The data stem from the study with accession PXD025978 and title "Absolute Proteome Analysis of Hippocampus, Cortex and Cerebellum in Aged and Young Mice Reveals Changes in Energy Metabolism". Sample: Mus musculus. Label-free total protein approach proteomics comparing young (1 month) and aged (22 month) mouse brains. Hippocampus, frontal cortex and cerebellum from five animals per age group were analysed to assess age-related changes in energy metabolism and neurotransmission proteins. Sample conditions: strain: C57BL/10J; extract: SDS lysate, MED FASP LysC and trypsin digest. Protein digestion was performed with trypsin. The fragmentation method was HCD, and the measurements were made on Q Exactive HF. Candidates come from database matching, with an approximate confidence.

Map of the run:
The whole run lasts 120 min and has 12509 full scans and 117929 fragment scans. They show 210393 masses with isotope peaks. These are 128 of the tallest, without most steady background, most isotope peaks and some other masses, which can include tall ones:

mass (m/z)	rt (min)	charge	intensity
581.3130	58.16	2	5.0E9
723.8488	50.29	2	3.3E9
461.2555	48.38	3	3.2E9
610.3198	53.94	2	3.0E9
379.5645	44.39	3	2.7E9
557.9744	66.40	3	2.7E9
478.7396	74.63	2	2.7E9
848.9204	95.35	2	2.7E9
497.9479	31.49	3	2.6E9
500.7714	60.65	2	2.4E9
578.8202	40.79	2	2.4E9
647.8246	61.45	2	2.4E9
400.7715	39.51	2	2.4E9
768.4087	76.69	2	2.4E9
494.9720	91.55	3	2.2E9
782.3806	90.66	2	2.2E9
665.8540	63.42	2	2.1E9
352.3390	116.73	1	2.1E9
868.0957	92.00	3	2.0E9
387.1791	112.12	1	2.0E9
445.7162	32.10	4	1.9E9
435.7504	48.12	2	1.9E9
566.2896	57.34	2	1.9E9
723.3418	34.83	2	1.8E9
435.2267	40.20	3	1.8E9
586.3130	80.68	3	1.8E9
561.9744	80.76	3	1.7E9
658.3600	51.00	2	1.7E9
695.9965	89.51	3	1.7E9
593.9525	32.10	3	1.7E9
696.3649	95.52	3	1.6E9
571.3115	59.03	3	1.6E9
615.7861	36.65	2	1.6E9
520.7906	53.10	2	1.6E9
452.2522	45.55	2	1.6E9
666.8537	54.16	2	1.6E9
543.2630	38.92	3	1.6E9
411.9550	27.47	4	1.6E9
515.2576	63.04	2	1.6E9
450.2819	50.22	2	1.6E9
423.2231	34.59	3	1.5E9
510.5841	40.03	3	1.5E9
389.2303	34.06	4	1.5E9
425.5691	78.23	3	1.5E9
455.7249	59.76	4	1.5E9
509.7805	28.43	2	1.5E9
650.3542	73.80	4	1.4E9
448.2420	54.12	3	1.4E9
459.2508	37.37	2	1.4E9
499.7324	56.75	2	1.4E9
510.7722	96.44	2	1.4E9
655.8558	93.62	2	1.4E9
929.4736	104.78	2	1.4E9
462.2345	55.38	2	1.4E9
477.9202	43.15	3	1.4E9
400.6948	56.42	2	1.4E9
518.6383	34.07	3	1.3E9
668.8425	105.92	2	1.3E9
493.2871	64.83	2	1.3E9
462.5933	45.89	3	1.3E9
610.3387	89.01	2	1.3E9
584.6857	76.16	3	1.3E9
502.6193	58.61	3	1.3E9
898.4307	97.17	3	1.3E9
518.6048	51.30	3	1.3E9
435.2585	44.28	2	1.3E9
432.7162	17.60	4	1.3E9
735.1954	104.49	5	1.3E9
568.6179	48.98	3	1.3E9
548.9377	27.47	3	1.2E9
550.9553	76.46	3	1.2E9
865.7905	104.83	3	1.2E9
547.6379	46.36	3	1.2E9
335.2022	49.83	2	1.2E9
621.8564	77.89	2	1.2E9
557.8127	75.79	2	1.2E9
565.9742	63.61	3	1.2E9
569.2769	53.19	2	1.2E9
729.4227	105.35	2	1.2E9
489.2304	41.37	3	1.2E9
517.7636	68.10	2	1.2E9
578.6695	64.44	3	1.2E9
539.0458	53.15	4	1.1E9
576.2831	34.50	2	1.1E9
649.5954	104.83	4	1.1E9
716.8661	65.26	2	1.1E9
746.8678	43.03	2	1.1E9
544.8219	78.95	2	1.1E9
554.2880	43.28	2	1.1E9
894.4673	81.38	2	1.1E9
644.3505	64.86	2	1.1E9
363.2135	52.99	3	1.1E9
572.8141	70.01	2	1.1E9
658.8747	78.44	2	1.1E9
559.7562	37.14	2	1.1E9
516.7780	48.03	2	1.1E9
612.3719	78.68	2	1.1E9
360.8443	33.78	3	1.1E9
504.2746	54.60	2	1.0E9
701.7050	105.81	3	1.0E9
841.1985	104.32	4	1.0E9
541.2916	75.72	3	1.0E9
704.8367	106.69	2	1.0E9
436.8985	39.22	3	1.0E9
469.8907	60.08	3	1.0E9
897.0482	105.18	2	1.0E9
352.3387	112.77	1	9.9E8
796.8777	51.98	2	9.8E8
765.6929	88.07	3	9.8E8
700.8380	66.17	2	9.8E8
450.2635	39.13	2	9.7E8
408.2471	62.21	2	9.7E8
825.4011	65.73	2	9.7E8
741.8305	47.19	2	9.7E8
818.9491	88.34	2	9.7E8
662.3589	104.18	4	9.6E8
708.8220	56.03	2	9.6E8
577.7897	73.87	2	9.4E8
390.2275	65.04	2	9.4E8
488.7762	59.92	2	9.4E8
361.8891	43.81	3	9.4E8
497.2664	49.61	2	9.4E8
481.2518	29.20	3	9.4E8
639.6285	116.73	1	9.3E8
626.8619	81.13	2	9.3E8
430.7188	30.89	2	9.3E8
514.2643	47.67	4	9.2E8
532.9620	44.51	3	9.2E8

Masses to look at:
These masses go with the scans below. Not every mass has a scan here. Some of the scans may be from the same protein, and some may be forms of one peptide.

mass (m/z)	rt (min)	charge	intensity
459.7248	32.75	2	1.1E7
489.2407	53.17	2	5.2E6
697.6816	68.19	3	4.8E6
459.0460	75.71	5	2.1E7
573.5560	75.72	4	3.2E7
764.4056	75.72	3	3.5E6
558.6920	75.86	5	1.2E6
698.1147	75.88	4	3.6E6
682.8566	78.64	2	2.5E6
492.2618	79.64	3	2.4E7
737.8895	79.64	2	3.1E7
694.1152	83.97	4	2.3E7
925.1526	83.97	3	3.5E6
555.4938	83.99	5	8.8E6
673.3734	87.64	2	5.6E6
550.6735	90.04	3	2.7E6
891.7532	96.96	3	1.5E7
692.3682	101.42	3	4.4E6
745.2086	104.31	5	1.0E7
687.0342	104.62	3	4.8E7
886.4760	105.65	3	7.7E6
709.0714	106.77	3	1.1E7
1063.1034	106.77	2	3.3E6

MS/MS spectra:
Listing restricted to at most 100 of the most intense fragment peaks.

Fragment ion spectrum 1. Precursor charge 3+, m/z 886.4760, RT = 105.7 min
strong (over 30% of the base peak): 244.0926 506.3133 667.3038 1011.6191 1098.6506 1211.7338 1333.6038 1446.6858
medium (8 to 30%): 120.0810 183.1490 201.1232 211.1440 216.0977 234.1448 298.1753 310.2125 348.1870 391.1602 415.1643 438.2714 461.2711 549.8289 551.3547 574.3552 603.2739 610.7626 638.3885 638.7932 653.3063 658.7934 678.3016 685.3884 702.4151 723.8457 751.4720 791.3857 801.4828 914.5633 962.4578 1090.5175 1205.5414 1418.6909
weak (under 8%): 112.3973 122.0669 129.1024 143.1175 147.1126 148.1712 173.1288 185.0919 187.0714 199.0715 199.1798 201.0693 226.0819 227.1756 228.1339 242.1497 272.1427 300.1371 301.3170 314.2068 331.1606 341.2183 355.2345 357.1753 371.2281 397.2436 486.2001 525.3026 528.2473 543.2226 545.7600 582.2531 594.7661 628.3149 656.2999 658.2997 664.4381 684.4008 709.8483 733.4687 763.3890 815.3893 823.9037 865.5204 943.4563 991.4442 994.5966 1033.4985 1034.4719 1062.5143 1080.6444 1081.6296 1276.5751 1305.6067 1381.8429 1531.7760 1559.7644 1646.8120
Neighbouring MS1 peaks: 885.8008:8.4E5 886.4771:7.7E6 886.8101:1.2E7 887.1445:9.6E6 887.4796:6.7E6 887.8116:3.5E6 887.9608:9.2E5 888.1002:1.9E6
ID: NEFMRIPCVDAGLISPLVQLLNSK, secure, 99%
Source protein: Rap1 GTPase-GDP dissociation stimulator 1 (Rap1gds1, E9Q912)
Marked peaks: 120.0810 [F immonium] | 129.1024 [y1-18] | 147.1126 [y1] | 173.1288 [int. IS-28] | 183.1490 [int. IP-28] | 185.0919 [int. SP] | 187.0714 [int. DA] | 199.1798 [int. LI-28] | 201.0693 [int. PC] | 201.1232 [int. IS] | 211.1440 [int. IP] | 216.0977 [a2] | 226.0819 [b2-18] | 227.1756 [int. LI] | 228.1339 [int. VQ] | 234.1448 [y2] | 242.1497 [int. QL] | 244.0926 [b2] | 298.1753 [int. ISP] | 300.1371 [int. PCV] | 310.2125 [int. PLV] | 314.2068 [int. LIS] | 331.1606 [y3-17] | 341.2183 [int. LVQ] | 348.1870 [y3] | 355.2345 [int. QLL] | 357.1753 [int. DAGL] | 371.2281 [int. GLIS] | 391.1602 [b3] | 397.2436 [int. SPLV] | 415.1643 [int. PCVD] | 438.2714 [int. PLVQ] | 461.2711 [y4] | 486.2001 [int. PCVDA] | 506.3133 [y9^2+] | 543.2226 [int. PCVDAG] | 545.7600 [b9^2+] | 549.8289 [y10^2+] | 551.3547 [int. PLVQL] | 574.3552 [y5] | 594.7661 [b10-17^2+] | 603.2739 [b10^2+] | 638.7932 [b11^2+] | 658.2997 [b12-18^2+] | 658.7934 [b12-17^2+] | 664.4381 [int. PLVQLL] | 667.3038 [b12^2+] | 678.3016 [b5] | 684.4008 [y6-18] | 685.3884 [y6-17] | 702.4151 [y6] | 723.8457 [b13^2+] | 763.3890 [a6] | 791.3857 [b6] | 801.4828 [y7] | 815.3893 [b15-17^2+] | 823.9037 [b15^2+] | 914.5633 [y8] | 991.4442 [b8] | 994.5966 [y9-17] | 1011.6191 [y9] | 1062.5143 [a9] | 1080.6444 [y10-18] | 1081.6296 [y10-17] | 1090.5175 [b9] | 1098.6506 [y10] | 1205.5414 [b10] | 1211.7338 [y11] | 1276.5751 [b11] | 1305.6067 [a12] | 1333.6038 [b12] | 1381.8429 [y13] | 1418.6909 [a13] | 1446.6858 [b13] | 1531.7760 [a14] | 1559.7644 [b14] | 1646.8120 [b15]

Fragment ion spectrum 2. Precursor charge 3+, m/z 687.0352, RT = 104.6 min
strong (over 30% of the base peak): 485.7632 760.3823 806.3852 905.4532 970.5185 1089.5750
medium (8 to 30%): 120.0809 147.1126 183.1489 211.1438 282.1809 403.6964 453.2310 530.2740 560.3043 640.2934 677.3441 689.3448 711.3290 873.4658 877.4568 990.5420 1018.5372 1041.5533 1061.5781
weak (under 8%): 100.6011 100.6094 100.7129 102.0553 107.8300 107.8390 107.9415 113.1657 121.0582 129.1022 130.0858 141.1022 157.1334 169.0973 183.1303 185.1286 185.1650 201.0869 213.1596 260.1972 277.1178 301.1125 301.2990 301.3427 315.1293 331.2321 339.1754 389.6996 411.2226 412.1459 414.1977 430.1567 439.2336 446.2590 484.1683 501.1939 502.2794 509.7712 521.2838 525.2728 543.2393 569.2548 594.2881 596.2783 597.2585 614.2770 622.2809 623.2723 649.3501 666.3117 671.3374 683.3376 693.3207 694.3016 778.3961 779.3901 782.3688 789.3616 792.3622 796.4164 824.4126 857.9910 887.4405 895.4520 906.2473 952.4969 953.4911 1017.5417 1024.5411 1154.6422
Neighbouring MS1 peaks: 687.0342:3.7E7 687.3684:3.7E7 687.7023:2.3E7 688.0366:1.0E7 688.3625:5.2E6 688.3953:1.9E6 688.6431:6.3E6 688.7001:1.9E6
ID: REMIFEVLAPLAENDAIK, secure, 99%
Source protein: Rap1 GTPase-GDP dissociation stimulator 1 (Rap1gds1, E9Q912)
Marked peaks: 102.0553 [E immonium] | 120.0809 [F immonium] | 129.1022 [y1-18] | 130.0858 [y1-17] | 141.1022 [int. AP-28] | 147.1126 [y1] | 157.1334 [int. LA-28] | 169.0973 [int. AP] | 183.1489 [int. PL-28] | 185.1286 [int. LA] | 185.1650 [int. VL-28] | 201.0869 [int. AE] | 211.1438 [int. PL] | 213.1596 [int. VL] | 260.1972 [y2] | 277.1178 [int. FE] | 282.1809 [int. LAP] | 301.1125 [int. NDA] | 315.1293 [int. AEN] | 331.2321 [y3] | 339.1754 [b5^2+] | 403.6964 [b6^2+] | 411.2226 [int. PLAE] | 414.1977 [int. NDAI] | 430.1567 [int. AEND] | 446.2590 [y4] | 453.2310 [b7^2+] | 485.7632 [y9^2+] | 502.2794 [a4] | 509.7712 [b8^2+] | 521.2838 [y10^2+] | 530.2740 [b4] | 560.3043 [y5] | 640.2934 [int. PLAEND] | 649.3501 [a5] | 671.3374 [y6-18] | 677.3441 [b5] | 689.3448 [y6] | 760.3823 [y7] | 789.3616 [b6-17] | 806.3852 [b6] | 873.4658 [y8] | 877.4568 [a7] | 887.4405 [b7-18] | 905.4532 [b7] | 953.4911 [y9-17] | 970.5185 [y9] | 990.5420 [a8] | 1018.5372 [b8] | 1041.5533 [y10] | 1061.5781 [a9] | 1089.5750 [b9] | 1154.6422 [y11]

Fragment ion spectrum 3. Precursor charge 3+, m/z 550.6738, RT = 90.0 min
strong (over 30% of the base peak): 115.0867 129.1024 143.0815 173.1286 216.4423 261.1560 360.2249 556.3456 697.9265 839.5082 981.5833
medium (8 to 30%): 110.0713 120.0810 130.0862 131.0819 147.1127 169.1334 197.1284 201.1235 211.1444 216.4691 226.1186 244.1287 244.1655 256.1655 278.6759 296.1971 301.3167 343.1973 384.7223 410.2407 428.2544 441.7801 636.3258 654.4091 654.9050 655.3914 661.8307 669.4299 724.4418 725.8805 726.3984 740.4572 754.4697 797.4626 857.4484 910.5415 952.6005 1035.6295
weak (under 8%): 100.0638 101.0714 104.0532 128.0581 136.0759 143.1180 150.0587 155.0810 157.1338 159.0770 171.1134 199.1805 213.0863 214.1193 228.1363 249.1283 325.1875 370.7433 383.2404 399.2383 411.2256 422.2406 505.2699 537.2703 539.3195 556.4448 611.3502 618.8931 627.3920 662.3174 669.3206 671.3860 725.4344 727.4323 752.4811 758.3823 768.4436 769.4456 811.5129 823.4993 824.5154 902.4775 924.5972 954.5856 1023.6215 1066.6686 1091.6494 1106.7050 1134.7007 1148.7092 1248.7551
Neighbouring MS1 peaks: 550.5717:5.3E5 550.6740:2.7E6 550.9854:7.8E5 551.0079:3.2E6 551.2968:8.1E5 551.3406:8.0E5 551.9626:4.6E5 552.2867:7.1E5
ID: AALSALRNLAIPVVNK, secure, 99%
Source protein: Rap1 GTPase-GDP dissociation stimulator 1 (Rap1gds1, E9Q912)
Marked peaks: 115.0867 [a2] | 129.1024 [y1-18] | 130.0862 [y1-17] | 131.0819 [y2^2+] | 143.0815 [b2] | 147.1127 [y1] | 159.0770 [int. SA] | 169.1334 [int. PV-28] | 173.1286 [int. LS-28] | 197.1284 [int. PV] | 201.1235 [int. LS] | 211.1444 [int. IP] | 214.1193 [int. VN] | 228.1363 [int. NL] | 244.1287 [y2-17] | 256.1655 [b3] | 261.1560 [y2] | 278.6759 [y5^2+] | 296.1971 [int. PVV] | 325.1875 [b4-18] | 343.1973 [b4] | 360.2249 [y3] | 399.2383 [b8^2+] | 410.2407 [int. PVVN] | 539.3195 [y5-17] | 556.3456 [y5] | 618.8931 [y11^2+] | 654.4091 [y12^2+] | 654.9050 [y12^2+ iso1] | 669.4299 [y6] | 697.9265 [y13^2+] | 754.4697 [y14^2+] | 797.4626 [b8] | 910.5415 [b9] | 981.5833 [b10]

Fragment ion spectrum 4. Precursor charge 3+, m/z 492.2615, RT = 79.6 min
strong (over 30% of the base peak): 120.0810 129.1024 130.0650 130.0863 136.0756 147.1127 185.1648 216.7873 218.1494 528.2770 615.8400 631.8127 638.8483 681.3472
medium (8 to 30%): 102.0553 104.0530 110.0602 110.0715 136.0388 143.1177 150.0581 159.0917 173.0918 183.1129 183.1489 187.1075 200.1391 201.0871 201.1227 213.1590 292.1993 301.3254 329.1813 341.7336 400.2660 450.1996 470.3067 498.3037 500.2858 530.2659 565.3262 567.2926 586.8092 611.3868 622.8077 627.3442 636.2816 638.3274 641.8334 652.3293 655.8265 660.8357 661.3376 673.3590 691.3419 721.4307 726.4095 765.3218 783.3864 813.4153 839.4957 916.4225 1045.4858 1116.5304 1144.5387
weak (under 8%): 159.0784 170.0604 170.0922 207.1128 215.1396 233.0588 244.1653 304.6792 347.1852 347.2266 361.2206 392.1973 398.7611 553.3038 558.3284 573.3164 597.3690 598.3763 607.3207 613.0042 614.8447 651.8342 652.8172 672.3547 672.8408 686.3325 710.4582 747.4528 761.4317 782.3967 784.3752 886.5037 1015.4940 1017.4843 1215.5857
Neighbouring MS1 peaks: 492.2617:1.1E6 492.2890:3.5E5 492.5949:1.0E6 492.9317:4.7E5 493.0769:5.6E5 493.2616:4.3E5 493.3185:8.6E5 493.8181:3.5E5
ID: LVERLVEWCEAK, secure, 99%
Source protein: Rap1 GTPase-GDP dissociation stimulator 1 (Rap1gds1, E9Q912)
Marked peaks: 102.0553 [E immonium] | 129.1024 [y1-18] | 130.0863 [y1-17] | 147.1127 [y1] | 159.0917 [W immonium] | 185.1648 [a2] | 200.1391 [y2-18] | 201.1227 [y2-17] | 213.1590 [b2] | 218.1494 [y2] | 329.1813 [y3-18] | 450.1996 [y4] | 470.3067 [a4] | 498.3037 [b4] | 528.2770 [int. LVEW] | 567.2926 [y9^2+] | 611.3868 [b5] | 622.8077 [y10-18^2+] | 631.8127 [y10^2+] | 636.2816 [y5] | 655.8265 [b11-18^2+] | 672.8408 [y11-17^2+] | 681.3472 [y11^2+] | 710.4582 [b6] | 765.3218 [y6] | 839.4957 [b7]

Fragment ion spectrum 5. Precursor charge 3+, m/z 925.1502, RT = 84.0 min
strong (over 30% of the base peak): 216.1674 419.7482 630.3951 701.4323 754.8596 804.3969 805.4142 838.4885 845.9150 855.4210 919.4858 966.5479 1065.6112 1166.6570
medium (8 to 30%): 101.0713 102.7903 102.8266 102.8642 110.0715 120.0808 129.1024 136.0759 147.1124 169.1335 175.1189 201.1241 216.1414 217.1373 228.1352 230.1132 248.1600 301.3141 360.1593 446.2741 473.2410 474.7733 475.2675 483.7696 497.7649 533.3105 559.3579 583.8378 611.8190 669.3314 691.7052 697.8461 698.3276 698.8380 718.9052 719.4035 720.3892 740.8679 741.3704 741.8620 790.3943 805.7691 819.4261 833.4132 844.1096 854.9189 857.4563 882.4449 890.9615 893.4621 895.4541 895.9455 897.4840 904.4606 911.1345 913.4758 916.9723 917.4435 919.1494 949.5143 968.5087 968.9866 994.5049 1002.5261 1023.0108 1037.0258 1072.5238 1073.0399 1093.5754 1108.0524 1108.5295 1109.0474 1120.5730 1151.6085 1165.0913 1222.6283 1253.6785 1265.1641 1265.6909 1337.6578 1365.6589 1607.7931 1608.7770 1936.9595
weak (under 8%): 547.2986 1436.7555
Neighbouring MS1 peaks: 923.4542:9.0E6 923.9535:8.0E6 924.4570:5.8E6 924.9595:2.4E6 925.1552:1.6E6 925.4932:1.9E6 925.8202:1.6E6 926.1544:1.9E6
ID: LMDLLDRHVEDGNVTVQHAALSALR, secure, 99%
Source protein: Rap1 GTPase-GDP dissociation stimulator 1 (Rap1gds1, E9Q912)
Marked peaks: 101.0713 [Q immonium] | 110.0715 [H immonium] | 175.1189 [y1] | 201.1241 [int. VT] | 217.1373 [a2] | 228.1352 [int. VQ] | 360.1593 [b3] | 419.7482 [y8^2+] | 446.2741 [y4] | 473.2410 [b4] | 474.7733 [y9-18^2+] | 475.2675 [y9-17^2+] | 483.7696 [y9^2+] | 497.7649 [b8^2+] | 533.3105 [y10^2+] | 547.2986 [b9^2+] | 559.3579 [y5] | 583.8378 [y11^2+] | 611.8190 [b10^2+] | 630.3951 [y6] | 669.3314 [b11^2+] | 697.8461 [b12^2+] | 701.4323 [y7] | 718.9052 [y14^2+] | 719.4035 [y14^2+ iso1] | 754.8596 [b13^2+] | 804.3969 [b14^2+] | 838.4885 [y8] | 845.9150 [b15-18^2+] | 854.9189 [b15^2+] | 855.4210 [b15^2+ iso1] | 857.4563 [b7] | 895.4541 [b16-18^2+] | 895.9455 [b16-17^2+] | 904.4606 [b16^2+] | 919.1494 [precursor-18^3+] | 919.4858 [precursor-17^3+] | 949.5143 [y9-17] | 966.5479 [y9] | 994.5049 [b8] | 1037.0258 [b18^2+] | 1065.6112 [y10] | 1072.5238 [b19^2+] | 1093.5754 [b9] | 1108.0524 [b20^2+] | 1166.6570 [y11] | 1222.6283 [b10] | 1265.1641 [y23^2+] | 1337.6578 [b11] | 1607.7931 [b14]

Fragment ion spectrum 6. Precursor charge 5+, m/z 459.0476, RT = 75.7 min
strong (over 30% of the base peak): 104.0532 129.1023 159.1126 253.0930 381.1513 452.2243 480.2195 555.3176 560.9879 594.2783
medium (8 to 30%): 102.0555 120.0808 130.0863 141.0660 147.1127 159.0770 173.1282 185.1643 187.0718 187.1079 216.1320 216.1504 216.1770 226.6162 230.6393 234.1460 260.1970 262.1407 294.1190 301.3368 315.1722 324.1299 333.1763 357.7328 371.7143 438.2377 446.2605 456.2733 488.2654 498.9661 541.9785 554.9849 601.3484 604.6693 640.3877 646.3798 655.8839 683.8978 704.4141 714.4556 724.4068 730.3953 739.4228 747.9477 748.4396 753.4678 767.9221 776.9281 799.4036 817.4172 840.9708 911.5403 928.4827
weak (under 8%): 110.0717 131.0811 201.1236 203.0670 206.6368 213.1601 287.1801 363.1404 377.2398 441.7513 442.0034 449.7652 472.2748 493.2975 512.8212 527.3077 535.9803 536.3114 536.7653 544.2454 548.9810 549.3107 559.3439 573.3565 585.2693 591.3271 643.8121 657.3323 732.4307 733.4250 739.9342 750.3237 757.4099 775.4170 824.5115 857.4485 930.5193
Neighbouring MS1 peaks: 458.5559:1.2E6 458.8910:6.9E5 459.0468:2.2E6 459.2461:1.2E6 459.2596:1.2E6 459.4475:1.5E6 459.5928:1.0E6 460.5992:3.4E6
ID: DHAGVMGESNRLLSALIRHSK, secure, 99%
Source protein: Rap1 GTPase-GDP dissociation stimulator 1 (Rap1gds1, E9Q912)
Marked peaks: 102.0555 [E immonium] | 104.0532 [M immonium] | 110.0717 [H immonium] | 129.1023 [y1-18] | 130.0863 [y1-17] | 131.0811 [int. SA-28] | 141.0660 [int. SA-18] | 147.1127 [y1] | 159.0770 [int. SA] | 173.1282 [int. LS-28] | 187.0718 [int. GE] | 201.1236 [int. LS] | 216.1320 [y2-18] | 234.1460 [y2] | 253.0930 [b2] | 324.1299 [b3] | 363.1404 [b4-18] | 377.2398 [y6^2+] | 381.1513 [b4] | 452.2243 [a5] | 456.2733 [y8^2+] | 480.2195 [b5] | 498.9661 [y13^3+] | 512.8212 [y9^2+] | 527.3077 [y4] | 541.9785 [y14^3+] | 560.9879 [y15^3+] | 604.6693 [y16^3+] | 640.3877 [y5] | 747.9477 [y13^2+] | 753.4678 [y6] | 817.4172 [b16-18^2+] | 824.5115 [y7] | 840.9708 [y15^2+] | 911.5403 [y8]

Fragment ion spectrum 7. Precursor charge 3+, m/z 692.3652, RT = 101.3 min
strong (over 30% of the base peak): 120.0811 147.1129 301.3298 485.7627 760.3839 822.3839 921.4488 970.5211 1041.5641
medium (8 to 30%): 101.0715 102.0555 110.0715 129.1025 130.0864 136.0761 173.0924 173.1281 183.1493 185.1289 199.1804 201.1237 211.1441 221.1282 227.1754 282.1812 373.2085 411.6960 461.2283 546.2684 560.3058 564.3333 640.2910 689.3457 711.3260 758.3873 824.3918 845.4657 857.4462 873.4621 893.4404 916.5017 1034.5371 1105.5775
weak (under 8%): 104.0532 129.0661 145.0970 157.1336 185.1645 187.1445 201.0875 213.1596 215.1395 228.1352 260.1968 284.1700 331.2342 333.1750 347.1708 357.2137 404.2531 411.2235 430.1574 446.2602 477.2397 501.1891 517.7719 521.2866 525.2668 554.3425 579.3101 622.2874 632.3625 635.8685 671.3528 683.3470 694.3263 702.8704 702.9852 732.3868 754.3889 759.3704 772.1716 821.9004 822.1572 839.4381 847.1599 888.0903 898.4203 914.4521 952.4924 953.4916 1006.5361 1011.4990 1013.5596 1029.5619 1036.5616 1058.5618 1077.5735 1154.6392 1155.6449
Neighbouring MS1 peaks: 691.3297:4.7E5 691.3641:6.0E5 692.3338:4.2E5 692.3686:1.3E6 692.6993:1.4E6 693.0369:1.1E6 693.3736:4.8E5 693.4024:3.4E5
Compared with scan 2, this peptide measures about 15.99 Da heavier. The peaks in common include scan 2's y6, y7, y8, y9, y9^2+, y10, y10^2+ and y11. Shifted by that mass, divided by the ion's charge: that scan's b4 to 546.2684, b5^2+ to 347.1708, b6 to 822.3839, b6^2+ to 411.6960, b7 to 921.4488.
ID: REM[Oxidation]IFEVLAPLAENDAIK, secure, 99%
Source protein: Rap1 GTPase-GDP dissociation stimulator 1 (Rap1gds1, E9Q912)
Marked peaks: 102.0555 [E immonium] | 104.0532 [M immonium] | 120.0811 [F immonium] | 129.1025 [y1-18] | 130.0864 [y1-17] | 147.1129 [y1] | 157.1336 [int. LA-28] | 173.0924 [int. AE-28] | 183.1493 [int. PL-28] | 185.1289 [int. LA] | 185.1645 [int. VL-28] | 201.0875 [int. AE] | 211.1441 [int. PL] | 213.1596 [int. VL] | 260.1968 [y2] | 282.1812 [int. LAP] | 331.2342 [y3] | 347.1708 [b5^2+] | 411.2235 [int. PLAE] | 411.6960 [b6^2+] | 430.1574 [int. AEND] | 446.2602 [y4] | 461.2283 [b7^2+] | 485.7627 [y9^2+] | 517.7719 [b8^2+] | 521.2866 [y10^2+] | 525.2668 [int. PLAEN] | 546.2684 [b4] | 560.3058 [y5] | 640.2910 [int. PLAEND] | 689.3457 [y6] | 758.3873 [b13^2+] | 760.3839 [y7] | 822.3839 [b6] | 857.4462 [b7-64] | 873.4621 [y8] | 921.4488 [b7] | 953.4916 [y9-17] | 970.5211 [y9] | 1006.5361 [a8] | 1034.5371 [b8] | 1041.5641 [y10] | 1077.5735 [a9] | 1105.5775 [b9] | 1154.6392 [y11] | 1155.6449 [y11 iso1]

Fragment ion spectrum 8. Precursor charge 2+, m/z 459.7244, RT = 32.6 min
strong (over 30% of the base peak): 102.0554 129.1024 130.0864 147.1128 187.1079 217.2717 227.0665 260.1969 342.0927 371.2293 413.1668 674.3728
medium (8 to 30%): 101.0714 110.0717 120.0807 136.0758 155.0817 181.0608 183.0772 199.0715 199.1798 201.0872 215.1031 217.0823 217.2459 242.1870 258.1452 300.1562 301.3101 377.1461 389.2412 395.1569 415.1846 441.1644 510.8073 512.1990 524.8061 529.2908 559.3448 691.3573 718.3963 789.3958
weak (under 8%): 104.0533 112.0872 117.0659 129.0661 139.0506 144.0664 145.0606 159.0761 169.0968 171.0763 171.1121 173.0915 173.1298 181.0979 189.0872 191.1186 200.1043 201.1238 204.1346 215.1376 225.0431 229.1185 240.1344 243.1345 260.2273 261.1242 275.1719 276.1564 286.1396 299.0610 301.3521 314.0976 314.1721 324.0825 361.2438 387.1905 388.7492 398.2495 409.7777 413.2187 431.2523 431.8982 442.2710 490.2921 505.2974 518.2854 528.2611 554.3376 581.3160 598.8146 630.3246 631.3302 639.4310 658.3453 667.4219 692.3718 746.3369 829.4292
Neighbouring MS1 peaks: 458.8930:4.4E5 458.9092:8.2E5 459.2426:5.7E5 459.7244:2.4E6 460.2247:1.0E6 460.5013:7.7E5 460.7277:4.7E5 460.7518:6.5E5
ID: EDDVAELK, secure, 99%
Source protein: Rap1 GTPase-GDP dissociation stimulator 1 (Rap1gds1, E9Q912)
Marked peaks: 102.0554 [a1] | 129.1024 [y1-18] | 130.0864 [y1-17] | 147.1128 [y1] | 217.0823 [a2] | 227.0665 [b2-18] | 242.1870 [y2-18] | 260.1969 [y2] | 286.1396 [int. DVA] | 300.1562 [int. VAE] | 314.1721 [int. AEL] | 342.0927 [b3-18] | 371.2293 [y3-18] | 389.2412 [y3] | 415.1846 [int. DVAE] | 441.1644 [b4-18] | 442.2710 [y4-18] | 512.1990 [b5-18] | 559.3448 [y5] | 674.3728 [y6] | 789.3958 [y7]

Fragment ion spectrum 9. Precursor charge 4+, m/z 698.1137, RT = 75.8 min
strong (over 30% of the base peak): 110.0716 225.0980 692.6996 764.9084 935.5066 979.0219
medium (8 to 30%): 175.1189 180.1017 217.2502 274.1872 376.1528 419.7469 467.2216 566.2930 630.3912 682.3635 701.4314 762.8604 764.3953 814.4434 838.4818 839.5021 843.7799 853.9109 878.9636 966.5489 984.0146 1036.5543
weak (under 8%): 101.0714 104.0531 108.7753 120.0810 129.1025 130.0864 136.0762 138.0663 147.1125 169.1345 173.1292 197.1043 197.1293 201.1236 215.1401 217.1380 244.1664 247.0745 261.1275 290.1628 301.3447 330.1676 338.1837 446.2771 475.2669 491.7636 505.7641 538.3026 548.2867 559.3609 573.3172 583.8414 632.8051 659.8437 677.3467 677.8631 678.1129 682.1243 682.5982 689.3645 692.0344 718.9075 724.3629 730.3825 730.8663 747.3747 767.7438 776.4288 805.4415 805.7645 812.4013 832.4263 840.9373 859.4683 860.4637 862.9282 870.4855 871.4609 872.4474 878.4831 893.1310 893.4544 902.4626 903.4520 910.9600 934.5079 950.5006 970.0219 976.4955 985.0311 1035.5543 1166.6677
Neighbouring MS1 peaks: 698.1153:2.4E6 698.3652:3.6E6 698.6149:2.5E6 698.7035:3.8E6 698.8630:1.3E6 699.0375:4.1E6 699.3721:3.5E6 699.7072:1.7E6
Relative to scan 5, the neutral mass is about 16.00 Da heavier. Recurring here: that scan's y6, y7, y8, y8^2+, y9, y11, y11^2+ and y14^2+. Moved by the same mass, divided by the ion's charge: scan 5's b3 to 376.1528, b8^2+ to 505.7641, b13^2+ to 762.8604, b14^2+ to 812.4013, b15^2+ to 862.9282.
ID: LM[Oxidation]DLLDRHVEDGNVTVQHAALSALR, secure, 99%
Source protein: Rap1 GTPase-GDP dissociation stimulator 1 (Rap1gds1, E9Q912)
Marked peaks: 101.0714 [Q immonium] | 104.0531 [M immonium] | 110.0716 [H immonium] | 175.1189 [y1] | 197.1293 [b2-64] | 261.1275 [b2] | 376.1528 [b3] | 419.7469 [y8^2+] | 446.2771 [y4] | 475.2669 [y9-17^2+] | 505.7641 [b8^2+] | 559.3609 [y5] | 583.8414 [y11^2+] | 630.3912 [y6] | 701.4314 [y7] | 718.9075 [y14^2+] | 762.8604 [b13^2+] | 767.7438 [y21^3+] | 776.4288 [y15^2+] | 805.4415 [y22^3+] | 812.4013 [b14^2+] | 832.4263 [y16-17^2+] | 838.4818 [y8] | 840.9373 [y16^2+] | 843.7799 [y23^3+] | 853.9109 [b15-18^2+] | 862.9282 [b15^2+] | 872.4474 [b24^3+] | 903.4520 [b16-18^2+] | 950.5006 [y18-17^2+] | 966.5489 [y9] | 976.4955 [b17^2+] | 1166.6677 [y11]

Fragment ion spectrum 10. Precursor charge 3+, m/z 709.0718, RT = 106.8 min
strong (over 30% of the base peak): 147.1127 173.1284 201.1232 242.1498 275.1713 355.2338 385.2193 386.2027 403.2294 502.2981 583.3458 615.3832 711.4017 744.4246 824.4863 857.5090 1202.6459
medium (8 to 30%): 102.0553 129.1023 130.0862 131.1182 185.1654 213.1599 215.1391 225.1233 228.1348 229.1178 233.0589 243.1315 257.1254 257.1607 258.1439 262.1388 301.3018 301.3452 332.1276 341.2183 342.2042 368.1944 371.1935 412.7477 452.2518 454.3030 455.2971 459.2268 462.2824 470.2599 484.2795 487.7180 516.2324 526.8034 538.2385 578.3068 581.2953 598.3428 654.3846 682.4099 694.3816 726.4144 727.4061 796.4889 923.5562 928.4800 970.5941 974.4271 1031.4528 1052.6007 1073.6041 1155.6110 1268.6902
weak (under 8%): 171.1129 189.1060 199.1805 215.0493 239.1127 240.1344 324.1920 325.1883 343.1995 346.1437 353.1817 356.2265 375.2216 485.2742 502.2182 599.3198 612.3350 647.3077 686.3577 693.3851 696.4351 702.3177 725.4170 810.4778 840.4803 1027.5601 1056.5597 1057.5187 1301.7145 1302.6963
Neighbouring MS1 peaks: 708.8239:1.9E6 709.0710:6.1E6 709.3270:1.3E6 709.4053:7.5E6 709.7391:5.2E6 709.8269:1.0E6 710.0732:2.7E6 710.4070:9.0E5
ID: LQLVEAGLVECLLEIVQQK, secure, 99%
Source protein: Rap1 GTPase-GDP dissociation stimulator 1 (Rap1gds1, E9Q912)
Marked peaks: 102.0553 [E immonium] | 129.1023 [y1-18] | 130.0862 [y1-17] | 147.1127 [y1] | 171.1129 [int. GL] | 185.1654 [int. LV-28] | 201.1232 [int. VE-28] | 213.1599 [int. LV] | 215.0493 [int. EC-18] | 215.1391 [int. LE-28] | 225.1233 [b2-17] | 228.1348 [int. VQ] | 229.1178 [int. VE] | 233.0589 [int. EC] | 242.1498 [b2] | 243.1315 [int. LE] | 257.1254 [int. QQ] | 257.1607 [y2-18] | 258.1439 [y2-17] | 275.1713 [y2] | 324.1920 [int. LVE-18] | 332.1276 [int. VEC] | 341.2183 [int. QLV] | 342.2042 [int. LVE] | 346.1437 [int. ECL] | 355.2338 [b3] | 371.1935 [int. EAGL] | 385.2193 [y3-18] | 386.2027 [y3-17] | 403.2294 [y3] | 454.3030 [b4] | 459.2268 [int. ECLL] | 470.2599 [int. QLVE] | 485.2742 [y4-17] | 502.2981 [y4] | 583.3458 [b5] | 615.3832 [y5] | 654.3846 [b6] | 694.3816 [b7-17] | 711.4017 [b7] | 726.4144 [y6-18] | 744.4246 [y6] | 796.4889 [a8] | 824.4863 [b8] | 840.4803 [y7-17] | 857.5090 [y7] | 923.5562 [b9] | 970.5941 [y8] | 1052.6007 [b10] | 1073.6041 [y9] | 1155.6110 [b11] | 1202.6459 [y10] | 1268.6902 [b12] | 1301.7145 [y11]

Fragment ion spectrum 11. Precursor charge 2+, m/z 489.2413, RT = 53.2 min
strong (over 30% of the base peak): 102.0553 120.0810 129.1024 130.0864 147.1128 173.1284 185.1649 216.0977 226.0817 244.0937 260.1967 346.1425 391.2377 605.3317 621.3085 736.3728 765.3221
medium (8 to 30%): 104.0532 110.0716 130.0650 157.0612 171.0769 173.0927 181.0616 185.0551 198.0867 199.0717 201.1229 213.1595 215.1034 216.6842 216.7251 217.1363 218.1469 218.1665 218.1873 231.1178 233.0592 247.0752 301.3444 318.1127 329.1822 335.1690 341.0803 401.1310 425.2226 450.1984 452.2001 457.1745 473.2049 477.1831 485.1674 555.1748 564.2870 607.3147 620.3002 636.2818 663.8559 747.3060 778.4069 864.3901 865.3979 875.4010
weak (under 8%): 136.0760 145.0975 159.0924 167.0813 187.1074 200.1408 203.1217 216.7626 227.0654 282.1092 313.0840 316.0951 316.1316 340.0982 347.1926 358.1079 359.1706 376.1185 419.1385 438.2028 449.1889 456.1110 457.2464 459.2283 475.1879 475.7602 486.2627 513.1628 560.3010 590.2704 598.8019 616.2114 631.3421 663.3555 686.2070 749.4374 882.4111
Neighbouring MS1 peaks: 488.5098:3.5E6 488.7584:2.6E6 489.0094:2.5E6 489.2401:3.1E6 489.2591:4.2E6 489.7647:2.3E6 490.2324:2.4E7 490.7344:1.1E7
Against scan 4, the neutral mass is about 497.29 Da lighter. Shared peaks include scan 4's b2, y1, y2, y4, y5 and y6.
ID: LVEWCEAK, secure, 99%
Source protein: Rap1 GTPase-GDP dissociation stimulator 1 (Rap1gds1, E9Q912)
Marked peaks: 102.0553 [E immonium] | 129.1024 [y1-18] | 130.0864 [y1-17] | 147.1128 [y1] | 159.0924 [W immonium] | 185.1649 [a2] | 200.1408 [y2-18] | 201.1229 [y2-17] | 213.1595 [b2] | 218.1469 [y2] | 329.1822 [y3-18] | 347.1926 [y3] | 419.1385 [int. EWC] | 450.1984 [y4] | 636.2818 [y5] | 747.3060 [y6-18] | 765.3221 [y6] | 864.3901 [y7]

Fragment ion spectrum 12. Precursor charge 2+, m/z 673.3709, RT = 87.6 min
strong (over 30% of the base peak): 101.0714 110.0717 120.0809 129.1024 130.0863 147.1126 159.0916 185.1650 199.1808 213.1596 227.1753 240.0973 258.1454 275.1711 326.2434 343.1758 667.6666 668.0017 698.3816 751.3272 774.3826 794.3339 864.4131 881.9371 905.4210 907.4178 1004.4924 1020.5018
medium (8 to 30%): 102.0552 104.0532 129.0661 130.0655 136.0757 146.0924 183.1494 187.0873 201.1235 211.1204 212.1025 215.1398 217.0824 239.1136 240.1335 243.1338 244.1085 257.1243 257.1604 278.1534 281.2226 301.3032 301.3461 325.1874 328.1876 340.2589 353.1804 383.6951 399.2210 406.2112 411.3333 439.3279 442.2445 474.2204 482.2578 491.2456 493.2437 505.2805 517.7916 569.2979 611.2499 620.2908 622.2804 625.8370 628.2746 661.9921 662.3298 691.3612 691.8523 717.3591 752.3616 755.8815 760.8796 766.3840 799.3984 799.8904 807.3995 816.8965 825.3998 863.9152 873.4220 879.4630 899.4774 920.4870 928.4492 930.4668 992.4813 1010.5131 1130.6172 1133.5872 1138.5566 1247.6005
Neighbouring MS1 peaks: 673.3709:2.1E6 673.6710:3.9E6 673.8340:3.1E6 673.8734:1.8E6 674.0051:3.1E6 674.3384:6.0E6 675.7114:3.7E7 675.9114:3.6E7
ID: VLLLLGDESMQK, secure, 99%
Source protein: Rap1 GTPase-GDP dissociation stimulator 1 (Rap1gds1, E9Q912)
Marked peaks: 101.0714 [Q immonium] | 102.0552 [E immonium] | 104.0532 [M immonium] | 129.1024 [y1-18] | 130.0863 [y1-17] | 147.1126 [y1] | 185.1650 [a2] | 213.1596 [b2] | 257.1604 [y2-18] | 258.1454 [y2-17] | 275.1711 [y2] | 326.2434 [b3] | 340.2589 [int. LLL] | 399.2210 [int. LLGD] | 406.2112 [y3] | 411.3333 [a4] | 439.3279 [b4] | 493.2437 [y4] | 622.2804 [y5] | 794.3339 [y7] | 907.4178 [y8] | 1020.5018 [y9] | 1133.5872 [y10]

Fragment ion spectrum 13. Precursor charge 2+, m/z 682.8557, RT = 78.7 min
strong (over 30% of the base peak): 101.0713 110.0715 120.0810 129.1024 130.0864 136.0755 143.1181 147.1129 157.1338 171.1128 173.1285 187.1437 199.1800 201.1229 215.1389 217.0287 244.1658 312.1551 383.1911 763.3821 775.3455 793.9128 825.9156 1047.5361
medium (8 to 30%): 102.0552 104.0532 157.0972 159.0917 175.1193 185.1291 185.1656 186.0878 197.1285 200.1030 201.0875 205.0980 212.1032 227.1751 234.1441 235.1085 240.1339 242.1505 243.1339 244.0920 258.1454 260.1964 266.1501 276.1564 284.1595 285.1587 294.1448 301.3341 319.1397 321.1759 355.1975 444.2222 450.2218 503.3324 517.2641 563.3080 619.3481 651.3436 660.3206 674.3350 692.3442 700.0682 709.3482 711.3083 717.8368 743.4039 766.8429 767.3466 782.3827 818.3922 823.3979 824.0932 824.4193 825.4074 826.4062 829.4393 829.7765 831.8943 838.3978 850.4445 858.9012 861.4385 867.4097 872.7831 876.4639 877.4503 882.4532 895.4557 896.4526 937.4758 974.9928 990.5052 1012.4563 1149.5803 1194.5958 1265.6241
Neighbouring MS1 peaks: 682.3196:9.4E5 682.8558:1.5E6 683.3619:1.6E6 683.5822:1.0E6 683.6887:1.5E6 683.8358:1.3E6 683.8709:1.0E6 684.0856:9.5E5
ID: VAFGNLAELESSK, secure, 99%
Source protein: Rap1 GTPase-GDP dissociation stimulator 1 (Rap1gds1, E9Q912)
Marked peaks: 102.0552 [E immonium] | 120.0810 [F immonium] | 129.1024 [y1-18] | 130.0864 [y1-17] | 143.1181 [a2] | 147.1129 [y1] | 171.1128 [b2] | 234.1441 [y2] | 319.1397 [int. FGN] | 321.1759 [y3] | 450.2218 [y4] | 563.3080 [y5] | 674.3350 [precursor-17^2+] | 692.3442 [y6] | 763.3821 [y7] | 876.4639 [y8] | 990.5052 [y9] | 1047.5361 [y10] | 1194.5958 [y11] | 1265.6241 [y12]

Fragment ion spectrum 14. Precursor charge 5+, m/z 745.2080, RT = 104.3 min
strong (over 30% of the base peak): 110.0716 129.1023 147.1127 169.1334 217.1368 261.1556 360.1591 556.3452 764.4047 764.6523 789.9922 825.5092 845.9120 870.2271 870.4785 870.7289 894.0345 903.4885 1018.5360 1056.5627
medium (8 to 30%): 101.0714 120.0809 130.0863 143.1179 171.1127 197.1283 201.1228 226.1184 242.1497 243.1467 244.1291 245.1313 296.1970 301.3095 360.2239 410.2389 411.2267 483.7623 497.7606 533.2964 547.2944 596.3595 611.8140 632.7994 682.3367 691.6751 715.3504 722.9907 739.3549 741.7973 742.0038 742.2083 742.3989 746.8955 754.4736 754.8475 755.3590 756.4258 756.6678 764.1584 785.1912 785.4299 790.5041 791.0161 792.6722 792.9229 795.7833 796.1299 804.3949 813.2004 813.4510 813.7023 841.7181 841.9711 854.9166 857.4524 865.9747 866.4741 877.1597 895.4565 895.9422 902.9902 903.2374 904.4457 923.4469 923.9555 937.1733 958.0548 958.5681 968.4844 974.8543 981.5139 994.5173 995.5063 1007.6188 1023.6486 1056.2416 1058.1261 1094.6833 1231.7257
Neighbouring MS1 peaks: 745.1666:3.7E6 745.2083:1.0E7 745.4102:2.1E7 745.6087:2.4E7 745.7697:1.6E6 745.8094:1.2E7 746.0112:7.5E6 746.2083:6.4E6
Compared with scan 5, this peptide measures about 948.57 Da heavier. The peaks in common include that scan's b8, b8^2+, b9^2+, b10^2+, b13^2+, b14^2+, b15^2+ and b16^2+. Shifted by that mass, divided by the ion's charge: scan 5's y8^2+ to 894.0345 (y17^2+ here), y9^2+ to 958.0548 (y18^2+ here), y11^2+ to 1058.1261 (y20^2+ here).
ID: LMDLLDRHVEDGNVTVQHAALSALRNLAIPVVNK, secure, 99%
Source protein: Rap1 GTPase-GDP dissociation stimulator 1 (Rap1gds1, E9Q912)
Marked peaks: 101.0714 [Q immonium] | 110.0716 [H immonium] | 129.1023 [y1-18] | 130.0863 [y1-17] | 147.1127 [y1] | 169.1334 [int. PV-28] | 197.1283 [int. PV] | 201.1228 [int. VT] | 217.1368 [a2] | 243.1467 [y2-18] | 244.1291 [y2-17] | 245.1313 [b2] | 261.1556 [y2] | 296.1970 [int. PVV] | 360.1591 [b3] | 360.2239 [y3] | 410.2389 [int. PVVN] | 497.7606 [b8^2+] | 547.2944 [b9^2+] | 556.3452 [y5] | 596.3595 [y17^3+] | 611.8140 [b10^2+] | 691.6751 [b18^3+] | 715.3504 [b19^3+] | 741.7973 [precursor-17^5+] | 742.0038 [precursor-17^5+ iso1] | 742.2083 [precursor-17^5+ iso2] | 754.4736 [y14^2+] | 754.8475 [b13^2+] | 789.9922 [y15^2+] | 795.7833 [y23^3+] | 804.3949 [b14^2+] | 825.5092 [y16^2+] | 845.9120 [b15-18^2+] | 854.9166 [b15^2+] | 857.4524 [b7] | 877.1597 [y25^3+] | 894.0345 [y17^2+] | 895.4565 [b16-18^2+] | 895.9422 [b16-17^2+] | 904.4457 [b16^2+] | 958.0548 [y18^2+] | 968.4844 [b17^2+] | 994.5173 [b8] | 1018.5360 [b28^3+] | 1056.2416 [b29^3+] | 1058.1261 [y20^2+]

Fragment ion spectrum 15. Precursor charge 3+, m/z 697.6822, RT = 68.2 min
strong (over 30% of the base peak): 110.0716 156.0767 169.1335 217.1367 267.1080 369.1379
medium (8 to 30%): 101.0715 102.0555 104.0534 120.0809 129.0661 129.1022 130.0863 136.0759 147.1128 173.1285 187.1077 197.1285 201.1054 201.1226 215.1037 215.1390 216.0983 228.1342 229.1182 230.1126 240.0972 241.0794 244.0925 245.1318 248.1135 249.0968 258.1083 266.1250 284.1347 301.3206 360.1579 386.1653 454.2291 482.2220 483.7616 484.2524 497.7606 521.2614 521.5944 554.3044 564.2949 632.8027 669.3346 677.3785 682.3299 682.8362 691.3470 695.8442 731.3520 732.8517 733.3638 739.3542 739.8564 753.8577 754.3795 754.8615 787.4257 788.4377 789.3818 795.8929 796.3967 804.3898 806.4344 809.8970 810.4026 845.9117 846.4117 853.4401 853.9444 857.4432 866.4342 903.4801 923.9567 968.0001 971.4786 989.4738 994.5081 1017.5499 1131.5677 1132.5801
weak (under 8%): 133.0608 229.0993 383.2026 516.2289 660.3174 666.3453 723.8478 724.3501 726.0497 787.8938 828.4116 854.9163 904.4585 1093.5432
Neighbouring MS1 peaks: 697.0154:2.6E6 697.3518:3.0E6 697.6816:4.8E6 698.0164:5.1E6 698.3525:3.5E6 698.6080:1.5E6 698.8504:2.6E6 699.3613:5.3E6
Against scan 5, this peptide measures about 682.40 Da lighter. The peaks in common include scan 5's b7, b8, b8^2+, b11^2+, b13^2+, b14^2+, b15^2+ and b16^2+. Shifted by that mass, divided by the ion's charge: that scan's y10 to 383.2026 (y3 here), y11 to 484.2524 (y4 here), y23^2+ to 923.9567 (y16^2+ here).
ID: LMDLLDRHVEDGNVTVQH, secure, 99%
Source protein: Rap1 GTPase-GDP dissociation stimulator 1 (Rap1gds1, E9Q912)
Marked peaks: 101.0715 [Q immonium] | 102.0555 [E immonium] | 104.0534 [M immonium] | 110.0716 [H immonium] | 156.0767 [y1] | 217.1367 [a2] | 245.1318 [b2] | 266.1250 [y2-18] | 267.1080 [y2-17] | 284.1347 [y2] | 360.1579 [b3] | 383.2026 [y3] | 386.1653 [int. DGNV] | 484.2524 [y4] | 497.7606 [b8^2+] | 660.3174 [b11-18^2+] | 669.3346 [b11^2+] | 695.8442 [y12^2+] | 754.3795 [y7] | 754.8615 [b13^2+] | 804.3898 [b14^2+] | 809.8970 [y14^2+] | 810.4026 [y14^2+ iso1] | 845.9117 [b15-18^2+] | 846.4117 [b15-17^2+] | 854.9163 [b15^2+] | 857.4432 [b7] | 866.4342 [y15^2+] | 904.4585 [b16^2+] | 923.9567 [y16^2+] | 989.4738 [y17^2+] | 994.5081 [b8]

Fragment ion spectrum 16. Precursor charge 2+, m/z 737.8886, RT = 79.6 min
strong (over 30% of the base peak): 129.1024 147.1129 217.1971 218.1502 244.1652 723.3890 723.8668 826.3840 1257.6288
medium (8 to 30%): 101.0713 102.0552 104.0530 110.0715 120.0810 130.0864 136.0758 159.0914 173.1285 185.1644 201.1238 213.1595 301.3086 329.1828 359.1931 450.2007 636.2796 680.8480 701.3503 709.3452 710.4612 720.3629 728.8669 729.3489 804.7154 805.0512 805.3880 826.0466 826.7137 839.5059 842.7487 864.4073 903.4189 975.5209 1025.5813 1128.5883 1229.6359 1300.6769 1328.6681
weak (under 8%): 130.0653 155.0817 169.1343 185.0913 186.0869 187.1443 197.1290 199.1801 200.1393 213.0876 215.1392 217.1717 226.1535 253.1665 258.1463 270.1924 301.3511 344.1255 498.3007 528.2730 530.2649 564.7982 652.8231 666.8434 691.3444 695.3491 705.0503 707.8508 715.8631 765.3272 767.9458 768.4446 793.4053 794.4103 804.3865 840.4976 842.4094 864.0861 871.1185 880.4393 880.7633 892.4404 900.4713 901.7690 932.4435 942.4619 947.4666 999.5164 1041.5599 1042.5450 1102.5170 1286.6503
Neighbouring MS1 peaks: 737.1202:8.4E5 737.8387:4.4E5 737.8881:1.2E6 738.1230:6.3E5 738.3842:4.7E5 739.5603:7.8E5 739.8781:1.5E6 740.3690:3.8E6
The same neutral mass as scan 4, at another charge and at about the same time. The peaks in common include scan 4's b4, b6, b7, y1, y2, y4, y5 and y6.
ID: LVERLVEWCEAK, secure, 99%
Source protein: Rap1 GTPase-GDP dissociation stimulator 1 (Rap1gds1, E9Q912)
Marked peaks: 102.0552 [E immonium] | 129.1024 [y1-18] | 130.0864 [y1-17] | 147.1129 [y1] | 159.0914 [W immonium] | 185.1644 [a2] | 200.1393 [y2-18] | 201.1238 [y2-17] | 213.1595 [b2] | 218.1502 [y2] | 329.1828 [y3-18] | 450.2007 [y4] | 498.3007 [b4] | 564.7982 [b9^2+] | 636.2796 [y5] | 710.4612 [b6] | 765.3272 [y6] | 839.5059 [b7] | 1025.5813 [b8] | 1128.5883 [b9] | 1229.6359 [a10] | 1257.6288 [b10] | 1300.6769 [a11] | 1328.6681 [b11]

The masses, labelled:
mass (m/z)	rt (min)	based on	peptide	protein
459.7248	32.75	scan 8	EDDVAELK	Rap1gds1
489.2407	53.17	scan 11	LVEWCEAK	Rap1gds1
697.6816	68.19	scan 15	LMDLLDRHVEDGNVTVQH	Rap1gds1
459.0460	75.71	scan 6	DHAGVMGESNRLLSALIRHSK	Rap1gds1
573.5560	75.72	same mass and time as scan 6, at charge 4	DHAGVMGESNRLLSALIRHSK	Rap1gds1
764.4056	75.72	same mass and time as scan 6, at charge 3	DHAGVMGESNRLLSALIRHSK	Rap1gds1
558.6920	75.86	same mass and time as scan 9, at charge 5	LM[Oxidation]DLLDRHVEDGNVTVQHAALSALR	Rap1gds1
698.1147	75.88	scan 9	LM[Oxidation]DLLDRHVEDGNVTVQHAALSALR	Rap1gds1
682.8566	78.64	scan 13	VAFGNLAELESSK	Rap1gds1
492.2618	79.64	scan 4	LVERLVEWCEAK	Rap1gds1
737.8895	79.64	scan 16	LVERLVEWCEAK	Rap1gds1
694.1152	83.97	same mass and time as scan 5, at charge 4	LMDLLDRHVEDGNVTVQHAALSALR	Rap1gds1
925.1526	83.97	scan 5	LMDLLDRHVEDGNVTVQHAALSALR	Rap1gds1
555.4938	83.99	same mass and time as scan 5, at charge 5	LMDLLDRHVEDGNVTVQHAALSALR	Rap1gds1
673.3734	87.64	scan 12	VLLLLGDESMQK	Rap1gds1
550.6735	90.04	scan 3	AALSALRNLAIPVVNK	Rap1gds1
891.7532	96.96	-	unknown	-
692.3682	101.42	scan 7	REM[Oxidation]IFEVLAPLAENDAIK	Rap1gds1
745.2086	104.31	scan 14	LMDLLDRHVEDGNVTVQHAALSALRNLAIPVVNK	Rap1gds1
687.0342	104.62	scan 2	REMIFEVLAPLAENDAIK	Rap1gds1
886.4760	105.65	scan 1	NEFMRIPCVDAGLISPLVQLLNSK	Rap1gds1
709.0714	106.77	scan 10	LQLVEAGLVECLLEIVQQK	Rap1gds1
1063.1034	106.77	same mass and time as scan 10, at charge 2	LQLVEAGLVECLLEIVQQK	Rap1gds1

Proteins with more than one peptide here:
- Scans 1, 2, 3, 4, 5, 6, 7, 8, 9, 10, 11, 12, 13, 14, 15 and 16: 13 peptides of Rap1 GTPase-GDP dissociation stimulator 1 (Rap1gds1, E9Q912). These scans cover residues 78-101, 204-216, 241-277, 283-290, 297-308, 362-395 and 446-478 of its 607 residues.